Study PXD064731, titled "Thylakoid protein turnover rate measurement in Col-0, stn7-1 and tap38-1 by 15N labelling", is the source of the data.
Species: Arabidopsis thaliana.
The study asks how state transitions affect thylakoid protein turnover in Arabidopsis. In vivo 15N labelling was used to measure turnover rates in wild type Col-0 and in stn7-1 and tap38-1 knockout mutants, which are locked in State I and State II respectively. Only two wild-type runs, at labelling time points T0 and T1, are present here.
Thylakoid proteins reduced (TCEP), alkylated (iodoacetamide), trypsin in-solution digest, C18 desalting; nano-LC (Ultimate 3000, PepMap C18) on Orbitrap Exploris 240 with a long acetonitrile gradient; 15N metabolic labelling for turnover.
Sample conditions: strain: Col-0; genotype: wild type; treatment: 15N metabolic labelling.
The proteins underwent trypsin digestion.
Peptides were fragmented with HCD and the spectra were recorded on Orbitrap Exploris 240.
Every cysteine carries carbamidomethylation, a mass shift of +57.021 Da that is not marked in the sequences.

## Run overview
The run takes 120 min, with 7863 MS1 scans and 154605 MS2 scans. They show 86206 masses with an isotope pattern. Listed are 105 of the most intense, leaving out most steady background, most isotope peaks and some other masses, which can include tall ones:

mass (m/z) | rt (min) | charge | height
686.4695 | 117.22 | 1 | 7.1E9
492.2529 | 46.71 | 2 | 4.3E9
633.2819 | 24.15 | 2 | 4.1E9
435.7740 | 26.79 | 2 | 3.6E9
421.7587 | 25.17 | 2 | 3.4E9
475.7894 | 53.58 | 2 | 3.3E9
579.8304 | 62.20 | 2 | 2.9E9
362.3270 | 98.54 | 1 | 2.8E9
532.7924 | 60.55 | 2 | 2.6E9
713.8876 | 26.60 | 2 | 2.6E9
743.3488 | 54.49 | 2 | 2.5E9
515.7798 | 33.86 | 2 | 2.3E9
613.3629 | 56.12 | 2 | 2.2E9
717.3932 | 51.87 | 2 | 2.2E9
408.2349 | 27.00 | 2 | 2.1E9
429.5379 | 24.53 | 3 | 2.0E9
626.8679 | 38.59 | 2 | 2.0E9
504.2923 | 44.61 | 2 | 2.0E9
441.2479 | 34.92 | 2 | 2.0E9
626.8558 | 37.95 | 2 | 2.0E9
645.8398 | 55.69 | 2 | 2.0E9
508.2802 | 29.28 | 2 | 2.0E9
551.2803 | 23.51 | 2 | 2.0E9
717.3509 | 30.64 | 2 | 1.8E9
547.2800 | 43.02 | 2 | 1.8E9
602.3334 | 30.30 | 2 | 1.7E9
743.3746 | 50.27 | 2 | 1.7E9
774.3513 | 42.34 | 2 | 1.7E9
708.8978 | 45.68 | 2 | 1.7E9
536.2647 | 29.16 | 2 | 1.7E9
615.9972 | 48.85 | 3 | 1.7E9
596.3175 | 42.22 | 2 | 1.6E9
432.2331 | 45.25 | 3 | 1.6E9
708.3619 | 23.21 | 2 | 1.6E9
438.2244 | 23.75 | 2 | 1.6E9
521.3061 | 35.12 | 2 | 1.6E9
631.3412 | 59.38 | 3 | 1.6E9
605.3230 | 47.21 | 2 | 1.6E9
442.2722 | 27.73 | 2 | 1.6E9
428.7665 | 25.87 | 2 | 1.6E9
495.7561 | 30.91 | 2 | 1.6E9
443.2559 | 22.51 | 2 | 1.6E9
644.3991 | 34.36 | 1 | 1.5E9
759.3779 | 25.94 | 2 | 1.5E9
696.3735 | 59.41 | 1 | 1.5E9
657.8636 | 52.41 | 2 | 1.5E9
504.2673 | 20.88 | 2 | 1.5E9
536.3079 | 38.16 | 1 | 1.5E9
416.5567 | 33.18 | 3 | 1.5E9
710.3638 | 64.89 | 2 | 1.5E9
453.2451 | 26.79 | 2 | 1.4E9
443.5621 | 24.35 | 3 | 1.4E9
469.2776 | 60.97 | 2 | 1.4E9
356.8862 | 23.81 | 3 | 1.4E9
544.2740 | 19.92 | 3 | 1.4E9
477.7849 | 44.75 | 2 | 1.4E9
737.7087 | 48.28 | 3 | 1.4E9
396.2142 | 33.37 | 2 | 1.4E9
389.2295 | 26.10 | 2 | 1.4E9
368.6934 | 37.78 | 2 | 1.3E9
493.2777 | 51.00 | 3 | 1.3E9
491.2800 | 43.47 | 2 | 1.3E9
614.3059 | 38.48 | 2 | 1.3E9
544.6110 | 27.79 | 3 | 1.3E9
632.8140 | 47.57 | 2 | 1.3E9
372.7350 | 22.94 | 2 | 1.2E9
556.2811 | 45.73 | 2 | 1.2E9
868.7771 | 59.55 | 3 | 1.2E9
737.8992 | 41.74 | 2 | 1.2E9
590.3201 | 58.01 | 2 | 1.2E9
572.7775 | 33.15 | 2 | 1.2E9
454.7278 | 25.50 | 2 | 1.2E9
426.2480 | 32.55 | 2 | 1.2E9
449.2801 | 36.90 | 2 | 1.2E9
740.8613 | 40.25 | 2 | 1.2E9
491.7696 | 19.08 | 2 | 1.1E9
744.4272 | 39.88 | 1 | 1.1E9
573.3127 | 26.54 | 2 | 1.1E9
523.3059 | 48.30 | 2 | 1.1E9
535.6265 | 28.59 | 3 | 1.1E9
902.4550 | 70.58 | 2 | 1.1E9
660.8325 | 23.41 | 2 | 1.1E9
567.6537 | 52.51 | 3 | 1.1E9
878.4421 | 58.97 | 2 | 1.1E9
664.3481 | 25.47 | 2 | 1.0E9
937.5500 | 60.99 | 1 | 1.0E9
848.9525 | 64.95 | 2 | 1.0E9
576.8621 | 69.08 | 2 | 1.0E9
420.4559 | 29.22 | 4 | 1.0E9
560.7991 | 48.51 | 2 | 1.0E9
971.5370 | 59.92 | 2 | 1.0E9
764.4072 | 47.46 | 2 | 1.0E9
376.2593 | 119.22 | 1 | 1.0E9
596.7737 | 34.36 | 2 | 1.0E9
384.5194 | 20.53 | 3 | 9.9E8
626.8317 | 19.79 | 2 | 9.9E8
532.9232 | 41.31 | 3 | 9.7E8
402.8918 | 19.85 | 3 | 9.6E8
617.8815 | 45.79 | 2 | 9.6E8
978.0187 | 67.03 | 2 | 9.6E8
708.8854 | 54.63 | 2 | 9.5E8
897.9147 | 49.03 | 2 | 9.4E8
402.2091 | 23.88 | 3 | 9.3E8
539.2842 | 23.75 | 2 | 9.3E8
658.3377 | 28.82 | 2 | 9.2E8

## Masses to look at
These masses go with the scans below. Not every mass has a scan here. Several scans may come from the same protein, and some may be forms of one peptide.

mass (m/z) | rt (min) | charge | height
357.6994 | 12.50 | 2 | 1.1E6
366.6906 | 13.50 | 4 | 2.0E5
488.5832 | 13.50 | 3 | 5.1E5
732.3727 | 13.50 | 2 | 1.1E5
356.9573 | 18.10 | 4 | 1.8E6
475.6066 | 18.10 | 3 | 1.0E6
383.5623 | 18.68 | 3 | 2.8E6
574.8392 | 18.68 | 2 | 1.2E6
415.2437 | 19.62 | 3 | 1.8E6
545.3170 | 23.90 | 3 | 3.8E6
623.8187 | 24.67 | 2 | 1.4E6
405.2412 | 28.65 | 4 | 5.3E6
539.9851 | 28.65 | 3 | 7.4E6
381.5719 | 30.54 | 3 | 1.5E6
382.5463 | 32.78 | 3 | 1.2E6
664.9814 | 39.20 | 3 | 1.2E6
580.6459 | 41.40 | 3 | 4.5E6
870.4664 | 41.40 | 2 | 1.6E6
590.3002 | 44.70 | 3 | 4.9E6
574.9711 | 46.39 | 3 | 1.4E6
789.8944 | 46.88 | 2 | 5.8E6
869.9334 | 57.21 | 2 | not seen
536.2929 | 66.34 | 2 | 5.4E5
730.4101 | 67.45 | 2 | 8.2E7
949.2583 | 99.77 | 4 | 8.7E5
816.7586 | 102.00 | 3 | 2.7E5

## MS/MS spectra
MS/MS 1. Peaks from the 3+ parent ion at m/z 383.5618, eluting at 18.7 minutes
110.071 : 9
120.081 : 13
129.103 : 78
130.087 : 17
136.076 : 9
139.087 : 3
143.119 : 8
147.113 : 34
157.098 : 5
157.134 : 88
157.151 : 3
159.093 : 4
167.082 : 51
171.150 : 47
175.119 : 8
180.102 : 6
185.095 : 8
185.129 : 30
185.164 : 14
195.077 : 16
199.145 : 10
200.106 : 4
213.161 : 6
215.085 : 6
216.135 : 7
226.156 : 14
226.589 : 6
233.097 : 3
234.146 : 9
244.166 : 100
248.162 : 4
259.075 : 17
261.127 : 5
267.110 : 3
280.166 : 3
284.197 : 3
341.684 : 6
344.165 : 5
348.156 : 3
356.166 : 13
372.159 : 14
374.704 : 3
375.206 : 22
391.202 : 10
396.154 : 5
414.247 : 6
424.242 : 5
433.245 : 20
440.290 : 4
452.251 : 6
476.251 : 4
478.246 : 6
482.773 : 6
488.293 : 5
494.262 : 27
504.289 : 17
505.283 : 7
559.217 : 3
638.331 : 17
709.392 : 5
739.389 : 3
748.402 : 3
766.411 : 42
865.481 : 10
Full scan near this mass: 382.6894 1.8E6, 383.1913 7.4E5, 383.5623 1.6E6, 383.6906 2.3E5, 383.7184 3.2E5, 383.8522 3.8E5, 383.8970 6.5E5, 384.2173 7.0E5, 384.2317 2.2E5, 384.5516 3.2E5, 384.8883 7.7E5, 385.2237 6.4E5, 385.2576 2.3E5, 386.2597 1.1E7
Annotated peaks: [(129.103, "y1-H2O"), (130.087, "y1-NH3"), (136.076, "imm. Y"), (147.113, "y1"), (157.134, "a2"), (185.129, "b2"), (216.135, "y2-H2O"), (234.146, "y2"), (284.197, "b3"), (348.156, "PYS internal"), (374.704, "y7-H2O(2+)"), (424.242, "y8-H2O(2+)"), (433.245, "y8(2+)"), (440.290, "b5"), (476.251, "y4-H2O"), (494.262, "y4"), (709.392, "y6"), (748.402, "y7-H2O"), (766.411, "y7"), (865.481, "y8")]
Interpretation: ALVVGSKPYSK, 0.99
Protein: Peptidyl-prolyl cis-trans isomerase FKBP17-2, chloroplastic (FKBP17-2, Q9LDY5)

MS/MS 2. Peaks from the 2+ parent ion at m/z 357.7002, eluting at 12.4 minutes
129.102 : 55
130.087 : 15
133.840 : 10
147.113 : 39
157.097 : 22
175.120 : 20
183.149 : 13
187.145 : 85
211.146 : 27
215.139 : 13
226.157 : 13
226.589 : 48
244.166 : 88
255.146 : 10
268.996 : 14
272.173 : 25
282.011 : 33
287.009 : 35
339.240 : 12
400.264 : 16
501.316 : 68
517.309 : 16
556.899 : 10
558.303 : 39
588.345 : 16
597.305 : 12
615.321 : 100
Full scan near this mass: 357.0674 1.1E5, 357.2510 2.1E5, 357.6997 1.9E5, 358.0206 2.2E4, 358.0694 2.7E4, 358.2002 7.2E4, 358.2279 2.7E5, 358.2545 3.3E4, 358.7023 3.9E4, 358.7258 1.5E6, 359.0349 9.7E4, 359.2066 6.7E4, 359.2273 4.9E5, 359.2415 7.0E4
Annotated peaks: [(129.102, "a2"), (157.097, "b2"), (175.120, "y1"), (255.146, "y2-NH3"), (272.173, "y2"), (558.303, "y6"), (597.305, "y7-H2O"), (615.321, "y7")]
Interpretation: VGGGATPR, 0.95
Protein: Peptidyl-prolyl cis-trans isomerase FKBP17-2, chloroplastic (FKBP17-2, Q9LDY5)

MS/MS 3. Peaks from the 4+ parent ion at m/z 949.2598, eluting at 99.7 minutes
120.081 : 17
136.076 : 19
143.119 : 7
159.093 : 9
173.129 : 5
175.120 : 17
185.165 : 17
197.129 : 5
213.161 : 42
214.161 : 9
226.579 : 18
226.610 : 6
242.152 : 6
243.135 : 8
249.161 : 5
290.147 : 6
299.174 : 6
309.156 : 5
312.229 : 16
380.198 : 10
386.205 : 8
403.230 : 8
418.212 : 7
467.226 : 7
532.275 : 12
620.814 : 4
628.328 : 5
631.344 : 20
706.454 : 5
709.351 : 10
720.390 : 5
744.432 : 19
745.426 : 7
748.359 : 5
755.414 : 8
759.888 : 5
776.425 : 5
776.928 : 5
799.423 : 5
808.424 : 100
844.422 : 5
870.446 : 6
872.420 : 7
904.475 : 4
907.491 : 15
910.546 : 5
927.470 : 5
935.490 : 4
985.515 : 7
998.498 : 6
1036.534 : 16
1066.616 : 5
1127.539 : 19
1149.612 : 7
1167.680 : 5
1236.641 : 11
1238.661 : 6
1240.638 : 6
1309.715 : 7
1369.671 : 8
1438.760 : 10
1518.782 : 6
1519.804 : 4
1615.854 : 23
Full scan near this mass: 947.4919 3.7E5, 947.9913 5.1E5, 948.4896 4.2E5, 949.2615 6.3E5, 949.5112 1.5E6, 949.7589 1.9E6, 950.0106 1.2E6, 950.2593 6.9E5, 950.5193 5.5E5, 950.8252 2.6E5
Annotated peaks: [(120.081, "imm. F"), (136.076, "imm. Y"), (175.120, "y1"), (185.165, "a2"), (197.129, "VP internal"), (213.161, "b2"), (214.161, "b2+i"), (242.152, "LQ internal"), (243.135, "EL internal"), (290.147, "y2"), (299.174, "GLQ internal"), (309.156, "PPN internal"), (312.229, "b3"), (386.205, "y3-NH3"), (403.230, "y3"), (467.226, "PPNAS internal"), (532.275, "y4"), (631.344, "y5"), (706.454, "b7"), (744.432, "y6"), (759.888, "y13(2+)"), (799.423, "y14-H2O(2+)"), (808.424, "y14(2+)"), (907.491, "y7"), (910.546, "b9"), (1036.534, "y8"), (1066.616, "b11"), (1149.612, "y9"), (1236.641, "y10"), (1238.661, "b13"), (1309.715, "b14"), (1438.760, "b15"), (1518.782, "y13"), (1615.854, "y14")]
Interpretation: VIVPPSLGFGVDGAELESGLQIPPNASLEYIVEIDR, 0.99
Protein: Peptidyl-prolyl cis-trans isomerase FKBP17-2, chloroplastic (FKBP17-2, Q9LDY5)

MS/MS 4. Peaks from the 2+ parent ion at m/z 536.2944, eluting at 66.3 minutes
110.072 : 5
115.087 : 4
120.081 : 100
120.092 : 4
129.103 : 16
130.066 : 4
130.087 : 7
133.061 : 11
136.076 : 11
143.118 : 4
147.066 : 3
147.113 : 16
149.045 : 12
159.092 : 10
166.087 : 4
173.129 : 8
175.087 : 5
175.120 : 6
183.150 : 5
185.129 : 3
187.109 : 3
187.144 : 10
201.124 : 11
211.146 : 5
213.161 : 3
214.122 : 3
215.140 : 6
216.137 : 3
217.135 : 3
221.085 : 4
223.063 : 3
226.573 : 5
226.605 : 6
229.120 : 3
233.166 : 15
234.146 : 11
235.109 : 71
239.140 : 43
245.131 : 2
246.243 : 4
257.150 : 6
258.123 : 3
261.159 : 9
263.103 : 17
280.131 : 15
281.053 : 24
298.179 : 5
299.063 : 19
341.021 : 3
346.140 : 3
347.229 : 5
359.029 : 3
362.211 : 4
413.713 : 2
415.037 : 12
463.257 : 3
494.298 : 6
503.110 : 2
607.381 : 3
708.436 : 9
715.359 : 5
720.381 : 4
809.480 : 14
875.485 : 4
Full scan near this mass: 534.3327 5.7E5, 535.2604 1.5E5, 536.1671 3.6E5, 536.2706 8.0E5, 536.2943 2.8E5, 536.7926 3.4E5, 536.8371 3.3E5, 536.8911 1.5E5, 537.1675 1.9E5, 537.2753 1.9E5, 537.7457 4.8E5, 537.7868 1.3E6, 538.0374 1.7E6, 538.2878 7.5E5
Annotated peaks: [(120.081, "imm. F"), (129.103, "y1-H2O"), (130.087, "y1-NH3"), (147.113, "y1"), (173.129, "LS-CO internal"), (187.144, "TL-CO internal"), (201.124, "LS internal"), (215.140, "TL internal"), (216.137, "y2-H2O"), (233.166, "LF-CO internal"), (234.146, "y2"), (235.109, "a2"), (239.140, "y4-NH3(2+)"), (261.159, "LF internal"), (263.103, "b2"), (346.140, "b3-H2O"), (347.229, "y3"), (362.211, "TLF internal"), (463.257, "FTTL internal"), (494.298, "y4"), (607.381, "y5"), (708.436, "y6"), (809.480, "y7")]
Interpretation: DFTTLFLSK, 0.99
Protein: DUF7081 domain-containing protein (At3g22520, A0A5S9XF08)

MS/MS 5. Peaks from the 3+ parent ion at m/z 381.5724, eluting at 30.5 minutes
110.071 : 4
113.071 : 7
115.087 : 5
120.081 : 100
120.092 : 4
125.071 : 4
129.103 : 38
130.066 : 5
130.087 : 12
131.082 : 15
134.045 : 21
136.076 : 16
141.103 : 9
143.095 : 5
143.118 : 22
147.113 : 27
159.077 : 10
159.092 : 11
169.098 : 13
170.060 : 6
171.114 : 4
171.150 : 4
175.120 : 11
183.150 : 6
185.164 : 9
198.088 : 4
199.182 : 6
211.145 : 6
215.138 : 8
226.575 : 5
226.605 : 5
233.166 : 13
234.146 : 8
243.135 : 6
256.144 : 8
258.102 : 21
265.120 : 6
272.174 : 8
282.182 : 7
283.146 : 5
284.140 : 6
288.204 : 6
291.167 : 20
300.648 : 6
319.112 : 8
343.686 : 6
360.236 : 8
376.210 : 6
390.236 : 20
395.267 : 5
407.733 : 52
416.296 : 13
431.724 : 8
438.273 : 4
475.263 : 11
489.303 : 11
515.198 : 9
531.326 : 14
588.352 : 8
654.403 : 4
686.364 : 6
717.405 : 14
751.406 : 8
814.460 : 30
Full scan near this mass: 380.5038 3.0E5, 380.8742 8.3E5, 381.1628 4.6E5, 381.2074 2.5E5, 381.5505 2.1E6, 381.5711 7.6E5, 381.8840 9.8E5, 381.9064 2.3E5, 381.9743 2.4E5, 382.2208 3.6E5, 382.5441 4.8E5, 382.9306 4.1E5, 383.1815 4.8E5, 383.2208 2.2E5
Annotated peaks: [(129.103, "y1-H2O"), (130.087, "y1-NH3"), (147.113, "y1"), (234.146, "y2"), (291.167, "y3"), (390.236, "y4"), (489.303, "y5"), (654.403, "b6")]
Interpretation: MKPLALVVGSK, 0.90
Protein: Peptidyl-prolyl cis-trans isomerase FKBP17-2, chloroplastic (FKBP17-2, Q9LDY5)

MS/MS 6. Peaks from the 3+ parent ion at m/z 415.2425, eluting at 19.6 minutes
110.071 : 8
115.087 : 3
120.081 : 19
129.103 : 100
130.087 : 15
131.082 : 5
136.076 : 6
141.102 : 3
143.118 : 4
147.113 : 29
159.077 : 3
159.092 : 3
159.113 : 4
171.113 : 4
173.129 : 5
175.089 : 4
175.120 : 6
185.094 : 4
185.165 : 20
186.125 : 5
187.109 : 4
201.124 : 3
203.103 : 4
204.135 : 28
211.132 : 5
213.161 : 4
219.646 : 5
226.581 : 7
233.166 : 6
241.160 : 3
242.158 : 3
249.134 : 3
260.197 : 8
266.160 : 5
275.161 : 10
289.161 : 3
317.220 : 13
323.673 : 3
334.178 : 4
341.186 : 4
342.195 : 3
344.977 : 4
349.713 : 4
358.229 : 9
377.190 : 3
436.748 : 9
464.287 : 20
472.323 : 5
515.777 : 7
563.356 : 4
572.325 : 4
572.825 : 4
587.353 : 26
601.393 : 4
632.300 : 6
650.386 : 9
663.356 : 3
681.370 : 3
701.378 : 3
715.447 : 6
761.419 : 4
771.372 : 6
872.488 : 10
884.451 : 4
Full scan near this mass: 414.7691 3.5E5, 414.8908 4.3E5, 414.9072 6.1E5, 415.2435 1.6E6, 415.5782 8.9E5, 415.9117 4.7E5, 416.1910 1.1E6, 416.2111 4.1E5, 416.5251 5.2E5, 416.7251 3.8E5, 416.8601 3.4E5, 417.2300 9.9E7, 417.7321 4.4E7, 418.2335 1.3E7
Annotated peaks: [(110.071, "imm. H"), (120.081, "imm. F"), (129.103, "y1-H2O"), (130.087, "y1-NH3"), (147.113, "y1"), (159.113, "y3(2+)"), (186.125, "y2-H2O"), (187.109, "y2-NH3"), (204.135, "y2"), (249.134, "b2-NH3"), (266.160, "b2"), (289.161, "b5-NH3(2+)"), (317.220, "y3"), (334.178, "SVF internal"), (341.186, "b6(2+)"), (464.287, "y4"), (563.356, "y5"), (650.386, "y6"), (663.356, "b6-H2O"), (681.370, "b6"), (761.419, "y7-NH3")]
Interpretation: KHTVQSVFLGK, 0.99
Protein: Protein LURP-one-related 15 (At5g01750, Q9LZX1)

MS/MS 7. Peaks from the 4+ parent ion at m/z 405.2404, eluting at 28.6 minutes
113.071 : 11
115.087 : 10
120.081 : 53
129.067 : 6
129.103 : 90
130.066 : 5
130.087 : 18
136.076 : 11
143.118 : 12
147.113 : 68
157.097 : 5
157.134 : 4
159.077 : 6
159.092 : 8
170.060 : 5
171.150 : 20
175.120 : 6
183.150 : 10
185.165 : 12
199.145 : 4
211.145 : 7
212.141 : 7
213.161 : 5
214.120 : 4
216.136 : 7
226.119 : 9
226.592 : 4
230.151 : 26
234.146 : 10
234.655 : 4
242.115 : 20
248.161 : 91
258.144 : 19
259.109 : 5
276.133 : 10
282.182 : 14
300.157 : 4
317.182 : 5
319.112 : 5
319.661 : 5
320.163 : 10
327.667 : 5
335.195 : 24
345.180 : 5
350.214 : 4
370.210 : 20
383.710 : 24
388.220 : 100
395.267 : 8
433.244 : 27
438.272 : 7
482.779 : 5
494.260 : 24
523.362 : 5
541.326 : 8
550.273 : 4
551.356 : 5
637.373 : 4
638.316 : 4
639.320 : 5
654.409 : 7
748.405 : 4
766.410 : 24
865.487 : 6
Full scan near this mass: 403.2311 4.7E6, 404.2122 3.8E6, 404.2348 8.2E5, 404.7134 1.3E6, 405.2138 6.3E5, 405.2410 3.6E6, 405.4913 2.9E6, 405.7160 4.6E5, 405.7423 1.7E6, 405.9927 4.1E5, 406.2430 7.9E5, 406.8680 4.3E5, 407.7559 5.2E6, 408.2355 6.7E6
Relative to scan 1, the neutral mass is about 469.27 Da heavier. Recurring here: that scan's y1, y2, y4, y7, y8 and y8(2+). Shifted by that mass: that scan's b2 to 654.409 (b6 here).
Annotated peaks: [(129.103, "y1-H2O"), (130.087, "y1-NH3"), (136.076, "imm. Y"), (147.113, "y1"), (216.136, "y2-H2O"), (234.146, "y2"), (282.182, "PLA internal"), (370.210, "GSKP internal"), (383.710, "y7(2+)"), (395.267, "PLAL internal"), (433.244, "y8(2+)"), (482.779, "y9(2+)"), (494.260, "y4"), (541.326, "b5"), (637.373, "b6-NH3"), (654.409, "b6"), (748.405, "y7-H2O"), (766.410, "y7"), (865.487, "y8")]
Interpretation: MKPLALVVGSKPYSK, 0.99
Protein: Peptidyl-prolyl cis-trans isomerase FKBP17-2, chloroplastic (FKBP17-2, Q9LDY5)

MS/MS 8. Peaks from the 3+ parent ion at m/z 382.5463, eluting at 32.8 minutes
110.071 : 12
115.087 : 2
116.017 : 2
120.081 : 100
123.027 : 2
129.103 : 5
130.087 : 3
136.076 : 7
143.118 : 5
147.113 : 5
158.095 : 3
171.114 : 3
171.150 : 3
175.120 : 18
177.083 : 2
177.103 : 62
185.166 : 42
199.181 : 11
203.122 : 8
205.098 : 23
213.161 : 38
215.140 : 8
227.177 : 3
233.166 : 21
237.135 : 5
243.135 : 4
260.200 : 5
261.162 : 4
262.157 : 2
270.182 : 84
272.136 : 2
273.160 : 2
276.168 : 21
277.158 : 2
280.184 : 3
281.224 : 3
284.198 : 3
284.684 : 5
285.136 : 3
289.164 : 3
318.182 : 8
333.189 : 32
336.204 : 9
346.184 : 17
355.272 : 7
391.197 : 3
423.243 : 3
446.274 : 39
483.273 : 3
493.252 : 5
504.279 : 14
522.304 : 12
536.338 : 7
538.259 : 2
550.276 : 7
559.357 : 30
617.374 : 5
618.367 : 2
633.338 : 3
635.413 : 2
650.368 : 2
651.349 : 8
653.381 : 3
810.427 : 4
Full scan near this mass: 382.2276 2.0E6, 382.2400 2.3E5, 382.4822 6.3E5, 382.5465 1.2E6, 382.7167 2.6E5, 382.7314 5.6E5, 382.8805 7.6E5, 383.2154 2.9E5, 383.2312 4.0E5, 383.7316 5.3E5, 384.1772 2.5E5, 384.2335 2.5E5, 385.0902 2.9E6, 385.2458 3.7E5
Annotated peaks: [(110.071, "imm. H"), (120.081, "imm. F"), (158.095, "y1-NH3"), (171.150, "a2"), (175.120, "y1"), (272.136, "y2-NH3"), (289.164, "y2"), (318.182, "FLG internal"), (336.204, "b3"), (346.184, "y3"), (483.273, "b4"), (493.252, "y4"), (550.276, "y5"), (653.381, "b6"), (810.427, "y7")]
Interpretation: VVHFLGFGNR, 0.99
Protein: O-fucosyltransferase 15 (OFUT15, F4HYR4)

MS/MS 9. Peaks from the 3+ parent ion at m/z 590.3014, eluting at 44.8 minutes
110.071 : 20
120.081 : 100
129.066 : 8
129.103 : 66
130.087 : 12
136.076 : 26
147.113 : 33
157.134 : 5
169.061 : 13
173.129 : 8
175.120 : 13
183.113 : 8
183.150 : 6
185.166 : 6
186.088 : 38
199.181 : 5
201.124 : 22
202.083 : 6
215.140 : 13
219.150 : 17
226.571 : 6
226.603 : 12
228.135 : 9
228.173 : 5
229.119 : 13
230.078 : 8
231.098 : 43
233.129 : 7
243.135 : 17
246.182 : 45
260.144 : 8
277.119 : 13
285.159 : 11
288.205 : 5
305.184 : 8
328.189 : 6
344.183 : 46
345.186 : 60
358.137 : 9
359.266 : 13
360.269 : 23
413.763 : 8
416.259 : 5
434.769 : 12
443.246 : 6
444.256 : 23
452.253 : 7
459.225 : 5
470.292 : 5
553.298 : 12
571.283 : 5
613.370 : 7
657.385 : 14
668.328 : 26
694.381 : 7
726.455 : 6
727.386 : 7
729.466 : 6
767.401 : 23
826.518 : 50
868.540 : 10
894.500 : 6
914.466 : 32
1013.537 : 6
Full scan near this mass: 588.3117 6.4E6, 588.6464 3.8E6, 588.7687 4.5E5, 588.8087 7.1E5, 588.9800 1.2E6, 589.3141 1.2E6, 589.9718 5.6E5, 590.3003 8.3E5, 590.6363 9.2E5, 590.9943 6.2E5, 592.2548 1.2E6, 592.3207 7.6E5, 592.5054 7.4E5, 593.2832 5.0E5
Annotated peaks: [(120.081, "imm. F"), (129.103, "y1-H2O"), (130.087, "y1-NH3"), (147.113, "y1"), (169.061, "b2-NH3"), (186.088, "b2"), (285.159, "b3"), (305.184, "y3"), (452.253, "y4"), (553.298, "y5"), (571.283, "b6"), (668.328, "y6"), (767.401, "y7"), (914.466, "y8"), (1013.537, "y9")]
Interpretation: GQVQGTGQVFVDTFGTK, 0.99
Protein: Peptidyl-prolyl cis-trans isomerase FKBP17-2, chloroplastic (FKBP17-2, Q9LDY5)

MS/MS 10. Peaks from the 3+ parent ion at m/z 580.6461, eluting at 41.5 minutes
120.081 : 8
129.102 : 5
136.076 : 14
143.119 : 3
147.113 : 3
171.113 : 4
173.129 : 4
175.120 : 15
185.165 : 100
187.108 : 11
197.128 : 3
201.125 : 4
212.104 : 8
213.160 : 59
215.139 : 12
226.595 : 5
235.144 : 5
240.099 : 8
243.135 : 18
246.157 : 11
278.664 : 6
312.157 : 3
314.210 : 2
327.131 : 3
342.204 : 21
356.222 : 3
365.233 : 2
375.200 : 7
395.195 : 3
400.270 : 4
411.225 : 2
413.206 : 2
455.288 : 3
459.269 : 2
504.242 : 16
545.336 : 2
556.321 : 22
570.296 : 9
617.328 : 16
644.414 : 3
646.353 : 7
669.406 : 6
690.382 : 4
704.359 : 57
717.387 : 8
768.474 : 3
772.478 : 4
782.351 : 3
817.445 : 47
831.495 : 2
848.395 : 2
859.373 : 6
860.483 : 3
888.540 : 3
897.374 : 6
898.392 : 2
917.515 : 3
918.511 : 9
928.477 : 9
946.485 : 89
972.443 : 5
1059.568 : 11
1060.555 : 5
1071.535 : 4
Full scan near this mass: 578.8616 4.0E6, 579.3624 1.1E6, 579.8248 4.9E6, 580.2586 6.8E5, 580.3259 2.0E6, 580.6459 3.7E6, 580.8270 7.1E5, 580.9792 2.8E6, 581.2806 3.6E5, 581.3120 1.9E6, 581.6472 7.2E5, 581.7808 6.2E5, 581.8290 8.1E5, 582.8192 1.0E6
Annotated peaks: [(175.120, "y1"), (187.108, "a2"), (278.664, "y5(2+)"), (459.269, "y4"), (556.321, "y5"), (669.406, "y6"), (690.382, "y12-NH3(2+)"), (768.474, "y7"), (859.373, "b7")]
Interpretation: DVEEEKEIVLPNGIR, 0.90
Protein: Peptidyl-prolyl cis-trans isomerase FKBP17-2, chloroplastic (FKBP17-2, Q9LDY5)

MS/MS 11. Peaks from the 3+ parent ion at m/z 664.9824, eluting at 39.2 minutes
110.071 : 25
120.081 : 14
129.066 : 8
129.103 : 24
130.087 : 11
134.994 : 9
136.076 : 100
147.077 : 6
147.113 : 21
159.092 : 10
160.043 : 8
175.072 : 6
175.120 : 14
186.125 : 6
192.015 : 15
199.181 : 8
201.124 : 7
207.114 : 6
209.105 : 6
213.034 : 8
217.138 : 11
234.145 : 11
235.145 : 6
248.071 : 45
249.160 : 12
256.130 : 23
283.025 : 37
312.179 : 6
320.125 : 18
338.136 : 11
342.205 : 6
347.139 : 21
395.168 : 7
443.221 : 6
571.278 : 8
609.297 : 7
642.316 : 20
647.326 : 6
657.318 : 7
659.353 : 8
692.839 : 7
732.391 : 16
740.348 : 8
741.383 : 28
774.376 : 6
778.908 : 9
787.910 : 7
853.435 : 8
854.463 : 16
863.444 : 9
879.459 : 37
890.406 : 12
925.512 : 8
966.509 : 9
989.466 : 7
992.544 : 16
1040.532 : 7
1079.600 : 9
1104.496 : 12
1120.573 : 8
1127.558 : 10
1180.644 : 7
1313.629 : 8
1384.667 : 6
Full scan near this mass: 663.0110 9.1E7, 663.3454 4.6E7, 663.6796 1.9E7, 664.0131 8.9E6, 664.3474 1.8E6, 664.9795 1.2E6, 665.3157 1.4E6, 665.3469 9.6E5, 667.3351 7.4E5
Annotated peaks: [(110.071, "imm. H"), (129.066, "AG internal"), (136.076, "imm. Y"), (175.120, "y1"), (248.071, "b2"), (312.179, "y2"), (347.139, "b3"), (443.221, "y3"), (571.278, "y4"), (642.316, "y5"), (657.318, "y12(2+)"), (692.839, "y13(2+)"), (741.383, "y6"), (774.376, "y14(2+)"), (854.463, "y7"), (925.512, "y8"), (1040.532, "y9"), (1127.558, "y10"), (1313.629, "y12"), (1384.667, "y13")]
Interpretation: SCVVYAGESDAIVAQMHR, 0.99
Protein: Protein LURP-one-related 15 (At5g01750, Q9LZX1)
Probably co-isolated: ILDVGCGVGGPMR, 2+, precursor 665.83. Ions: b3 342.205, y9 890.406, y10 989.466, y11 1104.496

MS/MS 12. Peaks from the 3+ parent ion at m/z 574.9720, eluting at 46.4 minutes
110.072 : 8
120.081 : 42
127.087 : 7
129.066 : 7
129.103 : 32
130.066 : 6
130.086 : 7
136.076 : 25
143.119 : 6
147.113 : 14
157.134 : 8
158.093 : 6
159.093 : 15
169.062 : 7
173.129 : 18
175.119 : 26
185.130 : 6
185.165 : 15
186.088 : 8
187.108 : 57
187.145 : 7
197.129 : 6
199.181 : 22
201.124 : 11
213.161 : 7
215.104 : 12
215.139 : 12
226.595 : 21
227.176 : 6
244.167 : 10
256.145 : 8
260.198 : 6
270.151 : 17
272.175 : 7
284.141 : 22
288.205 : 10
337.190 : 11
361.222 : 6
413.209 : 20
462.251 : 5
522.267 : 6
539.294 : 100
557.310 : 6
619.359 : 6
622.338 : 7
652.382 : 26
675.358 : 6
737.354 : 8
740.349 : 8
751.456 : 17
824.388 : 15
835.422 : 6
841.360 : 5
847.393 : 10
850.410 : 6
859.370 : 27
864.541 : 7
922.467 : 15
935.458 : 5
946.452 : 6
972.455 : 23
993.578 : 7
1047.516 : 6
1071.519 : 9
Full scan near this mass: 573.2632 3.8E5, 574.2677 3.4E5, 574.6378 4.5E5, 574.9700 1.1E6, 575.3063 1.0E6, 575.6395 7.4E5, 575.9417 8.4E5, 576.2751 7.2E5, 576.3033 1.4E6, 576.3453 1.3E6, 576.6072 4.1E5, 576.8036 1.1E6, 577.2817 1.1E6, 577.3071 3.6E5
Compared with scan 10, the neutral mass is about 17.02 Da lighter. The peaks in common include that scan's b7 and y1. Moved by the same mass, divided by the ion's charge: scan 10's y5 to 539.294, y5(2+) to 270.151, y6 to 652.382, y7 to 751.456.
Annotated peaks: [(158.093, "y1-NH3"), (175.119, "y1"), (185.165, "IV-CO internal"), (187.108, "a2"), (213.161, "IV internal"), (215.104, "b2"), (270.151, "y5(2+)"), (288.205, "y2"), (522.267, "y5-NH3"), (539.294, "y5"), (652.382, "y6"), (751.456, "y7"), (841.360, "b7-H2O"), (859.370, "b7"), (864.541, "y8"), (972.455, "b8"), (993.578, "y9"), (1071.519, "b9")]
Interpretation: DVEEEKEIVLPN[-17.0265]GIR, 0.70
Protein: Peptidyl-prolyl cis-trans isomerase FKBP17-2, chloroplastic (FKBP17-2, Q9LDY5), if the peptide is right

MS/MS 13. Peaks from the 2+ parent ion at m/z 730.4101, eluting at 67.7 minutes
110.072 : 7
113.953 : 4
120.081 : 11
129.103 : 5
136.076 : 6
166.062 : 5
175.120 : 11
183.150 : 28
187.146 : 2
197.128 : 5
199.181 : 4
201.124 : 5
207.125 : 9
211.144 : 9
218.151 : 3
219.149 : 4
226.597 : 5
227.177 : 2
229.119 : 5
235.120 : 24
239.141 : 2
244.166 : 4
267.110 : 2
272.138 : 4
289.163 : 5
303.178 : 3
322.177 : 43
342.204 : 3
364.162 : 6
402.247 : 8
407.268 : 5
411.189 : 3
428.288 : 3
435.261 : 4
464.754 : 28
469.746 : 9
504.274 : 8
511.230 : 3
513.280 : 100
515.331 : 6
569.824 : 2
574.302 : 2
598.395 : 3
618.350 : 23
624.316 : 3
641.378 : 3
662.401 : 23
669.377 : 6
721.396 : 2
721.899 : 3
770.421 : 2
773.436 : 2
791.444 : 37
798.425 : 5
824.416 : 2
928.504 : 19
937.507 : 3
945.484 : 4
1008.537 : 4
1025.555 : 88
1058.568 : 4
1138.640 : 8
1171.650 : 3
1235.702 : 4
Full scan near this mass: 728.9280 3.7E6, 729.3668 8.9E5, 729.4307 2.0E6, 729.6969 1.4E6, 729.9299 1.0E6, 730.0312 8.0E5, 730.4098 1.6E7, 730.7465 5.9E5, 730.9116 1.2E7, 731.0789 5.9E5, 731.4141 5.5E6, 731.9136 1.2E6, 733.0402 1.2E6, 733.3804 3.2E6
Annotated peaks: none
Interpretation: unassigned

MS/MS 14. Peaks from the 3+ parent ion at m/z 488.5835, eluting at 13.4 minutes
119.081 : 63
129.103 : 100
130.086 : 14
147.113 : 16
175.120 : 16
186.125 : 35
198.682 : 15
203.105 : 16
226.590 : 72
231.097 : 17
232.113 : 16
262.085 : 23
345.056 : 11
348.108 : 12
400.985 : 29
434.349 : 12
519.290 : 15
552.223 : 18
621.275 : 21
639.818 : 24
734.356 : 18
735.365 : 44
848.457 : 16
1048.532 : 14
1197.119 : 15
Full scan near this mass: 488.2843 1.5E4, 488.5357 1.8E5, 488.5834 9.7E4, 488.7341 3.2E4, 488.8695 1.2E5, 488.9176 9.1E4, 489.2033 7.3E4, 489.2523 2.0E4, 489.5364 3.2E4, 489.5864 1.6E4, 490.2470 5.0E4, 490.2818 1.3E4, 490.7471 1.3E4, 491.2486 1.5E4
Annotated peaks: [(175.120, "y1"), (186.125, "b2"), (519.290, "y4"), (639.818, "y11(2+)"), (735.365, "y6"), (848.457, "y7"), (1048.532, "y9")]
Interpretation: GKTEAELSESEKR, 0.95
Protein: At1g49975 (At1g49975, Q8LFL5)

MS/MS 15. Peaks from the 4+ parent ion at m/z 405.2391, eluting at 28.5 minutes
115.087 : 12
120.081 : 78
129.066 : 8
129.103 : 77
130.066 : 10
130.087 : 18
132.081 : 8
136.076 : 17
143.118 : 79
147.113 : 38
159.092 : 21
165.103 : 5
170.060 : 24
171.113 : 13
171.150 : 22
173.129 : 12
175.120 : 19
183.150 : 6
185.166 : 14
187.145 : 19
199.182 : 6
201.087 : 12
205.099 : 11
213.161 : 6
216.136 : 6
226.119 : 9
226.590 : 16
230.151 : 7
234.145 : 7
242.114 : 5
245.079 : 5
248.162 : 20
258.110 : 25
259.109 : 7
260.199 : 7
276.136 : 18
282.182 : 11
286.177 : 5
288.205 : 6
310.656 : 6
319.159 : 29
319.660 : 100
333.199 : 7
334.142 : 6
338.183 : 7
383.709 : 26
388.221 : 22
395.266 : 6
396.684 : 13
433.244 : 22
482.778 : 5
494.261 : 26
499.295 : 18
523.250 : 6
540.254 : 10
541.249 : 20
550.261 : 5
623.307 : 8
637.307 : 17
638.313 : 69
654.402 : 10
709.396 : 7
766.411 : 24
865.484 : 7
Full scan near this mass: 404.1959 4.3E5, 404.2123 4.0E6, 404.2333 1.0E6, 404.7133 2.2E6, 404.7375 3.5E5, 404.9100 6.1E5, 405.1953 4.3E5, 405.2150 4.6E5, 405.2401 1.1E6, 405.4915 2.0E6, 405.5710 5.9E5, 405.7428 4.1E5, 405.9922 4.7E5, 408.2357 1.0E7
The same precursor as scan 7 and at about the same time. The peaks in common include scan 7's y1, y2, y4, y7, y7(2+), y8, y8(2+) and y9(2+).
Annotated peaks: [(129.103, "y1-H2O"), (130.087, "y1-NH3"), (136.076, "imm. Y"), (147.113, "y1"), (216.136, "y2-H2O"), (234.145, "y2"), (383.709, "y7(2+)"), (433.244, "y8(2+)"), (482.778, "y9(2+)"), (494.261, "y4"), (654.402, "b6"), (709.396, "y6"), (766.411, "y7"), (865.484, "y8")]
Interpretation: MKPLALVVGSKPYSK, 0.99
Protein: Peptidyl-prolyl cis-trans isomerase FKBP17-2, chloroplastic (FKBP17-2, Q9LDY5)

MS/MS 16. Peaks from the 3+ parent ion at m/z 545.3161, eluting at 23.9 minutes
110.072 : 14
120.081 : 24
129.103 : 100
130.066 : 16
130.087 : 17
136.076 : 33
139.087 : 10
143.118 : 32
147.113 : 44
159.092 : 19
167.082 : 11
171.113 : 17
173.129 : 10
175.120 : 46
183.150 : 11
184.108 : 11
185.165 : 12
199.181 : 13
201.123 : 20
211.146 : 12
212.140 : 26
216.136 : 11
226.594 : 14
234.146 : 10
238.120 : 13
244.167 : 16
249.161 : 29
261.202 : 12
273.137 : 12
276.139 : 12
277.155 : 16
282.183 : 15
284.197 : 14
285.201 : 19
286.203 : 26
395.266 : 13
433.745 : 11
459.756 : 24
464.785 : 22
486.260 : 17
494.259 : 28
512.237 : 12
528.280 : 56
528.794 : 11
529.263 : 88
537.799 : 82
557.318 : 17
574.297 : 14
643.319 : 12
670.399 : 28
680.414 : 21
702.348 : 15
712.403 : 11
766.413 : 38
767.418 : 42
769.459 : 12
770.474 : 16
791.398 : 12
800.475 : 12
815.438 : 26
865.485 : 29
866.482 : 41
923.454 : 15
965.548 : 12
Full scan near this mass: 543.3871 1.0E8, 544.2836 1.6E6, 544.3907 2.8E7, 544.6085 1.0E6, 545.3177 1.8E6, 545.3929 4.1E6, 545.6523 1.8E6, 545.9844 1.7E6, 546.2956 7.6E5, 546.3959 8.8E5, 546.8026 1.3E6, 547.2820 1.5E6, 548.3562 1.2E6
Against scan 7, this peptide measures about 15.99 Da heavier. The peaks in common include scan 7's y1, y2, y4, y7 and y8. Shifted by that mass: scan 7's b5 to 557.318, b6 to 670.399.
Annotated peaks: [(129.103, "y1-H2O"), (130.087, "y1-NH3"), (136.076, "imm. Y"), (147.113, "y1"), (212.140, "b2-CH4SO"), (216.136, "y2-H2O"), (234.146, "y2"), (276.139, "b2"), (494.259, "y4"), (557.318, "b5"), (670.399, "b6"), (766.413, "y7"), (769.459, "b7"), (865.485, "y8")]
Interpretation: M[+15.9949]KPLALVVGSKPYSK, 0.99
Protein: Peptidyl-prolyl cis-trans isomerase FKBP17-2, chloroplastic (FKBP17-2, Q9LDY5)

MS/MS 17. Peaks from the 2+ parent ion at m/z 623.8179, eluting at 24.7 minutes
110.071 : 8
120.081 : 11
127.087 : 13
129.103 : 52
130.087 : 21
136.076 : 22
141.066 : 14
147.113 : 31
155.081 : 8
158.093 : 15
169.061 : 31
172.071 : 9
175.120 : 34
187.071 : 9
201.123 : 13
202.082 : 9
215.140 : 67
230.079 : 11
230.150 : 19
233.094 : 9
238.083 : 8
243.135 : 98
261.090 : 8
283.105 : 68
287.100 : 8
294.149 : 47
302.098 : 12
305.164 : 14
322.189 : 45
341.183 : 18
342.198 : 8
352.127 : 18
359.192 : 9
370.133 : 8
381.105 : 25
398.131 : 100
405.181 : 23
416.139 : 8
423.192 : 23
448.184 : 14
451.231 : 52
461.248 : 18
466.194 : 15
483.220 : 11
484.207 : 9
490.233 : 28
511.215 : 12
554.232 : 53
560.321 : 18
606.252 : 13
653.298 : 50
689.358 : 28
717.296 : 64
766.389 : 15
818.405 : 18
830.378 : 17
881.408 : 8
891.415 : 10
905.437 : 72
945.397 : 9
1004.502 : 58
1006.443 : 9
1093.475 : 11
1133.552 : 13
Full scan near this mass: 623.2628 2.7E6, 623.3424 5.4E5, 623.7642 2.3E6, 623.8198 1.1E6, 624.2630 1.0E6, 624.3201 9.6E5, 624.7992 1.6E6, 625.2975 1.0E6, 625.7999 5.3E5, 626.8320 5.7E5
Annotated peaks: [(158.093, "y1-NH3"), (175.120, "y1"), (215.140, "a2"), (243.135, "b2"), (342.198, "b3"), (461.248, "y4"), (560.321, "y5"), (689.358, "y6"), (818.405, "y7"), (905.437, "y8"), (1004.502, "y9"), (1133.552, "y10")]
Interpretation: IEVSQ[+0.9840]EVANTR, 0.99
Protein: Peptidyl-prolyl cis-trans isomerase FKBP17-2, chloroplastic (FKBP17-2, Q9LDY5)

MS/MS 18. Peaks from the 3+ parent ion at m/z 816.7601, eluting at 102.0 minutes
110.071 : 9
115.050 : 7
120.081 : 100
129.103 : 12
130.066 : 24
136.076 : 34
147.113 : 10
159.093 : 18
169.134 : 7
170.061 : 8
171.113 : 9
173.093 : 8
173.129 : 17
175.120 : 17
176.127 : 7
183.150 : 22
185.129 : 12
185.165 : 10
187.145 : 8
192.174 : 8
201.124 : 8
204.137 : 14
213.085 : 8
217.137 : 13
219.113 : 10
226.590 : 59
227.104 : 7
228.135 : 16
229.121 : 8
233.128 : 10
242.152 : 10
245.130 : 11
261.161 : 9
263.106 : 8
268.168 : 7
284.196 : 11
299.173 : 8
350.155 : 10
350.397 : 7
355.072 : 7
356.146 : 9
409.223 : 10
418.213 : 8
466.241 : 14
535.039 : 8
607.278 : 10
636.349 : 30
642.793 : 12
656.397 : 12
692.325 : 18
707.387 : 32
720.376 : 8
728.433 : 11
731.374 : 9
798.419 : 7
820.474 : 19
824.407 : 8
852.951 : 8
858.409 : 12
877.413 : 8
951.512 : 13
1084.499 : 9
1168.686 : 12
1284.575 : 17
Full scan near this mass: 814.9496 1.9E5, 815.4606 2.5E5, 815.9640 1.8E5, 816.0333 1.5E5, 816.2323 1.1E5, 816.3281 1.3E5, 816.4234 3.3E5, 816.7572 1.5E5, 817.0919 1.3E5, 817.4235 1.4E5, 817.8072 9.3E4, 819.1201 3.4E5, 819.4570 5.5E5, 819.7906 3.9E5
Annotated peaks: [(120.081, "imm. F"), (175.120, "y1"), (213.085, "b2-H2O"), (228.135, "GLG internal"), (242.152, "LAG internal"), (284.196, "AVL internal"), (299.173, "AGLG internal"), (356.146, "PEE internal"), (409.223, "y3"), (466.241, "y4"), (636.349, "y6"), (707.387, "y7"), (820.474, "y8"), (858.409, "b8"), (951.512, "y9"), (1084.499, "b10"), (1284.575, "b12")]
Interpretation: TEGLCPLSPEEAVLMLAGLGFSR as its M+1 isotope, 0.90
Protein: O-fucosyltransferase 15 (OFUT15, F4HYR4)

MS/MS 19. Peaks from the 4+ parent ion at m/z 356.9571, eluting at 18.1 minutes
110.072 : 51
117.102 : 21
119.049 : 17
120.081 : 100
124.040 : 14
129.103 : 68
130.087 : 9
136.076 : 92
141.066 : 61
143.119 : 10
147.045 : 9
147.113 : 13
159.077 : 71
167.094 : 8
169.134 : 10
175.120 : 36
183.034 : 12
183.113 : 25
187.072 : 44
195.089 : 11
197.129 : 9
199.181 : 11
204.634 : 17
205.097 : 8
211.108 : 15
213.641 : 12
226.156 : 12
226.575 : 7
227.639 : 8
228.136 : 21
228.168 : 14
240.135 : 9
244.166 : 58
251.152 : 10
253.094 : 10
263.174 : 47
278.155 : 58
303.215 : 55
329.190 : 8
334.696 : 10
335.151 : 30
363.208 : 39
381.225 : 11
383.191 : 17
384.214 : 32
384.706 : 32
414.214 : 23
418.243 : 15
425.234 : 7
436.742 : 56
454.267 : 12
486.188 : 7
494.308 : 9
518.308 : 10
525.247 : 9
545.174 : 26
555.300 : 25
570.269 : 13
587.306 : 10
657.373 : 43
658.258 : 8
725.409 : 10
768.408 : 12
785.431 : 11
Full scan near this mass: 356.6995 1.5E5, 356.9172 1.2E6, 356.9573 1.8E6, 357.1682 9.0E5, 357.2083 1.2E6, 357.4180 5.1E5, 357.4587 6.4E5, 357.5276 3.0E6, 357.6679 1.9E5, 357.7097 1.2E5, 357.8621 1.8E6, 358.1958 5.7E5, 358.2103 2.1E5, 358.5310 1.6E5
Annotated peaks: [(110.072, "imm. H"), (120.081, "imm. F"), (175.120, "y1"), (227.639, "b4(2+)"), (278.155, "y4(2+)"), (303.215, "y2"), (334.696, "y5(2+)"), (363.208, "y6(2+)"), (418.243, "y3"), (436.742, "y7(2+)"), (454.267, "b4"), (555.300, "y4"), (725.409, "y6")]
Interpretation: VKEPVFGLHDKR, 0.99
Protein: Protein LURP-one-related 15 (At5g01750, Q9LZX1)

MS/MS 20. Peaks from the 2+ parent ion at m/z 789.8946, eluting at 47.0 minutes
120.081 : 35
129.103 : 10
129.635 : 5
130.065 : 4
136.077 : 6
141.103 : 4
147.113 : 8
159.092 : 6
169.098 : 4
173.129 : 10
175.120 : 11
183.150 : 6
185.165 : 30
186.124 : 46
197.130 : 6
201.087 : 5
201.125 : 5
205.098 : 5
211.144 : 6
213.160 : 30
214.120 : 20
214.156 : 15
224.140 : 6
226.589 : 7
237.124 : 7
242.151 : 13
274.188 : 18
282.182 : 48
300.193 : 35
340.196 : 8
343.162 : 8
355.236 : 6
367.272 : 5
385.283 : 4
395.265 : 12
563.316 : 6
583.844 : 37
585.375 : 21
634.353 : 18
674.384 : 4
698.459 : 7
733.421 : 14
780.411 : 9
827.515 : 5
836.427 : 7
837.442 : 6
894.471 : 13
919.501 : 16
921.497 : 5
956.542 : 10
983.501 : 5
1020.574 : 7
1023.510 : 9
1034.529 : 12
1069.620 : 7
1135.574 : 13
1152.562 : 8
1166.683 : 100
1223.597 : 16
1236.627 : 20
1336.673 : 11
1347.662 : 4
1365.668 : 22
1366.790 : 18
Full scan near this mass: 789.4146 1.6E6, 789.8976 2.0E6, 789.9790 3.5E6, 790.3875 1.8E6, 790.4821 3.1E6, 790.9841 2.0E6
Annotated peaks: [(159.092, "imm. W"), (175.120, "y1"), (186.124, "a2"), (214.120, "b2"), (343.162, "b3"), (563.316, "y5"), (634.353, "y6"), (733.421, "y7"), (919.501, "y8"), (1034.529, "y9"), (1135.574, "y10"), (1236.627, "y11"), (1347.662, "y12-H2O"), (1365.668, "y12")]
Interpretation: NVETTDWVASSLTR, 0.99
Protein: Peptidyl-prolyl cis-trans isomerase FKBP17-2, chloroplastic (FKBP17-2, Q9LDY5)

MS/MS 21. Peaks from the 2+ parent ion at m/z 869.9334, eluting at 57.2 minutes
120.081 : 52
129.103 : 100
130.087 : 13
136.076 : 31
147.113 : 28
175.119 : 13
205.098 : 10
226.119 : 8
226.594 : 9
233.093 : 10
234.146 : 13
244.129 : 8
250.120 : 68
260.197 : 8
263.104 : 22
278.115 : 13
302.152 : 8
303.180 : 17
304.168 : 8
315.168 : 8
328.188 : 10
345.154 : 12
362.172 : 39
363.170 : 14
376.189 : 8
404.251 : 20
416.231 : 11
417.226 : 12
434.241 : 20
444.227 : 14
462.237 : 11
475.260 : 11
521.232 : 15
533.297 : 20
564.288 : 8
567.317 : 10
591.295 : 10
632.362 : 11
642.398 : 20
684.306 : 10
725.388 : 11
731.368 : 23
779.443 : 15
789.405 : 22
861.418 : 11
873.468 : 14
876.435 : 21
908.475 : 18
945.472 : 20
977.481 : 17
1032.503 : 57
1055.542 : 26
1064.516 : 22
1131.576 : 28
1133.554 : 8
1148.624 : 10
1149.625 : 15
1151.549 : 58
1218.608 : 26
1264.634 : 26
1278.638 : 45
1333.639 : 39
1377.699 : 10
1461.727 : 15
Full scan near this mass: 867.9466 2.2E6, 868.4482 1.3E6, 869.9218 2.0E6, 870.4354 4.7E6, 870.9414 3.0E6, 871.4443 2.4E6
Annotated peaks: [(120.081, "imm. F"), (129.103, "y1-H2O"), (130.087, "y1-NH3"), (136.076, "imm. Y"), (147.113, "y1"), (250.120, "a2"), (260.197, "y2"), (278.115, "b2"), (376.189, "EFV internal"), (404.251, "y4"), (521.232, "b4"), (533.297, "y5"), (632.362, "y6"), (684.306, "b5"), (731.368, "y12(2+)"), (861.418, "prec-NH3(2+)"), (908.475, "y8"), (1055.542, "y9"), (1218.608, "y10"), (1333.639, "y11"), (1461.727, "y12")]
Interpretation: NYKDYFEFVEGSIK, 0.90
Protein: At1g49975 (At1g49975, Q8LFL5)
Probably co-isolated: FGTGVFVSGYSASFVSK, 2+, precursor 870.44. Ions: b2 205.098, y2 234.146, b4 363.170, b5 462.237, y5 567.317, y7 725.388, y9 945.472, y10 1032.503, y11 1131.576, y12 1278.638

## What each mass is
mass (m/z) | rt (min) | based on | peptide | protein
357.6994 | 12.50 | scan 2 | VGGGATPR | FKBP17-2
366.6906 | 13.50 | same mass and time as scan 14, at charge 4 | GKTEAELSESEKR | At1g49975 (Q8LFL5)
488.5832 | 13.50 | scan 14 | GKTEAELSESEKR | At1g49975 (Q8LFL5)
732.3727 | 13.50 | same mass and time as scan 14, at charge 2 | GKTEAELSESEKR | At1g49975 (Q8LFL5)
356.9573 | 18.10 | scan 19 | VKEPVFGLHDKR | At5g01750
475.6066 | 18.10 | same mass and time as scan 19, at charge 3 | VKEPVFGLHDKR | At5g01750
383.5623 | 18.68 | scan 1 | ALVVGSKPYSK | FKBP17-2
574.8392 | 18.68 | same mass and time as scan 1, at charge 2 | ALVVGSKPYSK | FKBP17-2
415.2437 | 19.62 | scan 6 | KHTVQSVFLGK | At5g01750
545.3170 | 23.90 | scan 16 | M[+15.9949]KPLALVVGSKPYSK | FKBP17-2
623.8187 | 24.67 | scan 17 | IEVSQ[+0.9840]EVANTR | FKBP17-2
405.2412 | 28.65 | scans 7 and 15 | MKPLALVVGSKPYSK | FKBP17-2
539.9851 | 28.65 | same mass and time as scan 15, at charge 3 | MKPLALVVGSKPYSK | FKBP17-2
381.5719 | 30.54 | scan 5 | MKPLALVVGSK | FKBP17-2
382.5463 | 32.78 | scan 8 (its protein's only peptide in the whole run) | VVHFLGFGNR | OFUT15 (rests on one peptide)
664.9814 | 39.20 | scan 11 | SCVVYAGESDAIVAQMHR | At5g01750
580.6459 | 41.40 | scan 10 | DVEEEKEIVLPNGIR | FKBP17-2
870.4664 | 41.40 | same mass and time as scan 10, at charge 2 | DVEEEKEIVLPNGIR | FKBP17-2
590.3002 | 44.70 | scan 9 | GQVQGTGQVFVDTFGTK | FKBP17-2
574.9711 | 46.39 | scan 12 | DVEEEKEIVLPN[-17.0265]GIR (uncertain) | FKBP17-2, if the peptide is right
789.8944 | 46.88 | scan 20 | NVETTDWVASSLTR | FKBP17-2
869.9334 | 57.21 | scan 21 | NYKDYFEFVEGSIK | At1g49975 (Q8LFL5)
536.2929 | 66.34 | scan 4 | DFTTLFLSK | DUF7081 domain-containing protein (A0A5S9XF08)
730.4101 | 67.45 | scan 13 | not assigned | -
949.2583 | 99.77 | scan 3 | VIVPPSLGFGVDGAELESGLQIPPNASLEYIVEIDR | FKBP17-2
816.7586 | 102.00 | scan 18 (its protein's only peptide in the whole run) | TEGLCPLSPEEAVLMLAGLGFSR as its M+1 isotope | OFUT15 (rests on one peptide)

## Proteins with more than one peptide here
- Scans 1, 2, 3, 5, 7, 9, 10, 15, 16, 17 and 20: 9 peptides of Peptidyl-prolyl cis-trans isomerase FKBP17-2, chloroplastic (FKBP17-2, Q9LDY5). These scans cover residues 61-74, 101-126, 132-139, 150-166, 171-185 and 206-241 of its 247 residues. Scan 12 may belong here too.
- Scans 6, 11 and 19: 3 peptides of Protein LURP-one-related 15 (At5g01750, Q9LZX1). These scans cover residues 67-78 and 156-184 of its 217 residues.
- Scans 8 and 18: 2 peptides of O-fucosyltransferase 15 (OFUT15, F4HYR4). These scans cover residues 337-346 and 479-501 of its 652 residues.
- Scans 14 and 21: 2 peptides of At1g49975 (At1g49975, Q8LFL5). These scans cover residues 94-120 of its 129 residues.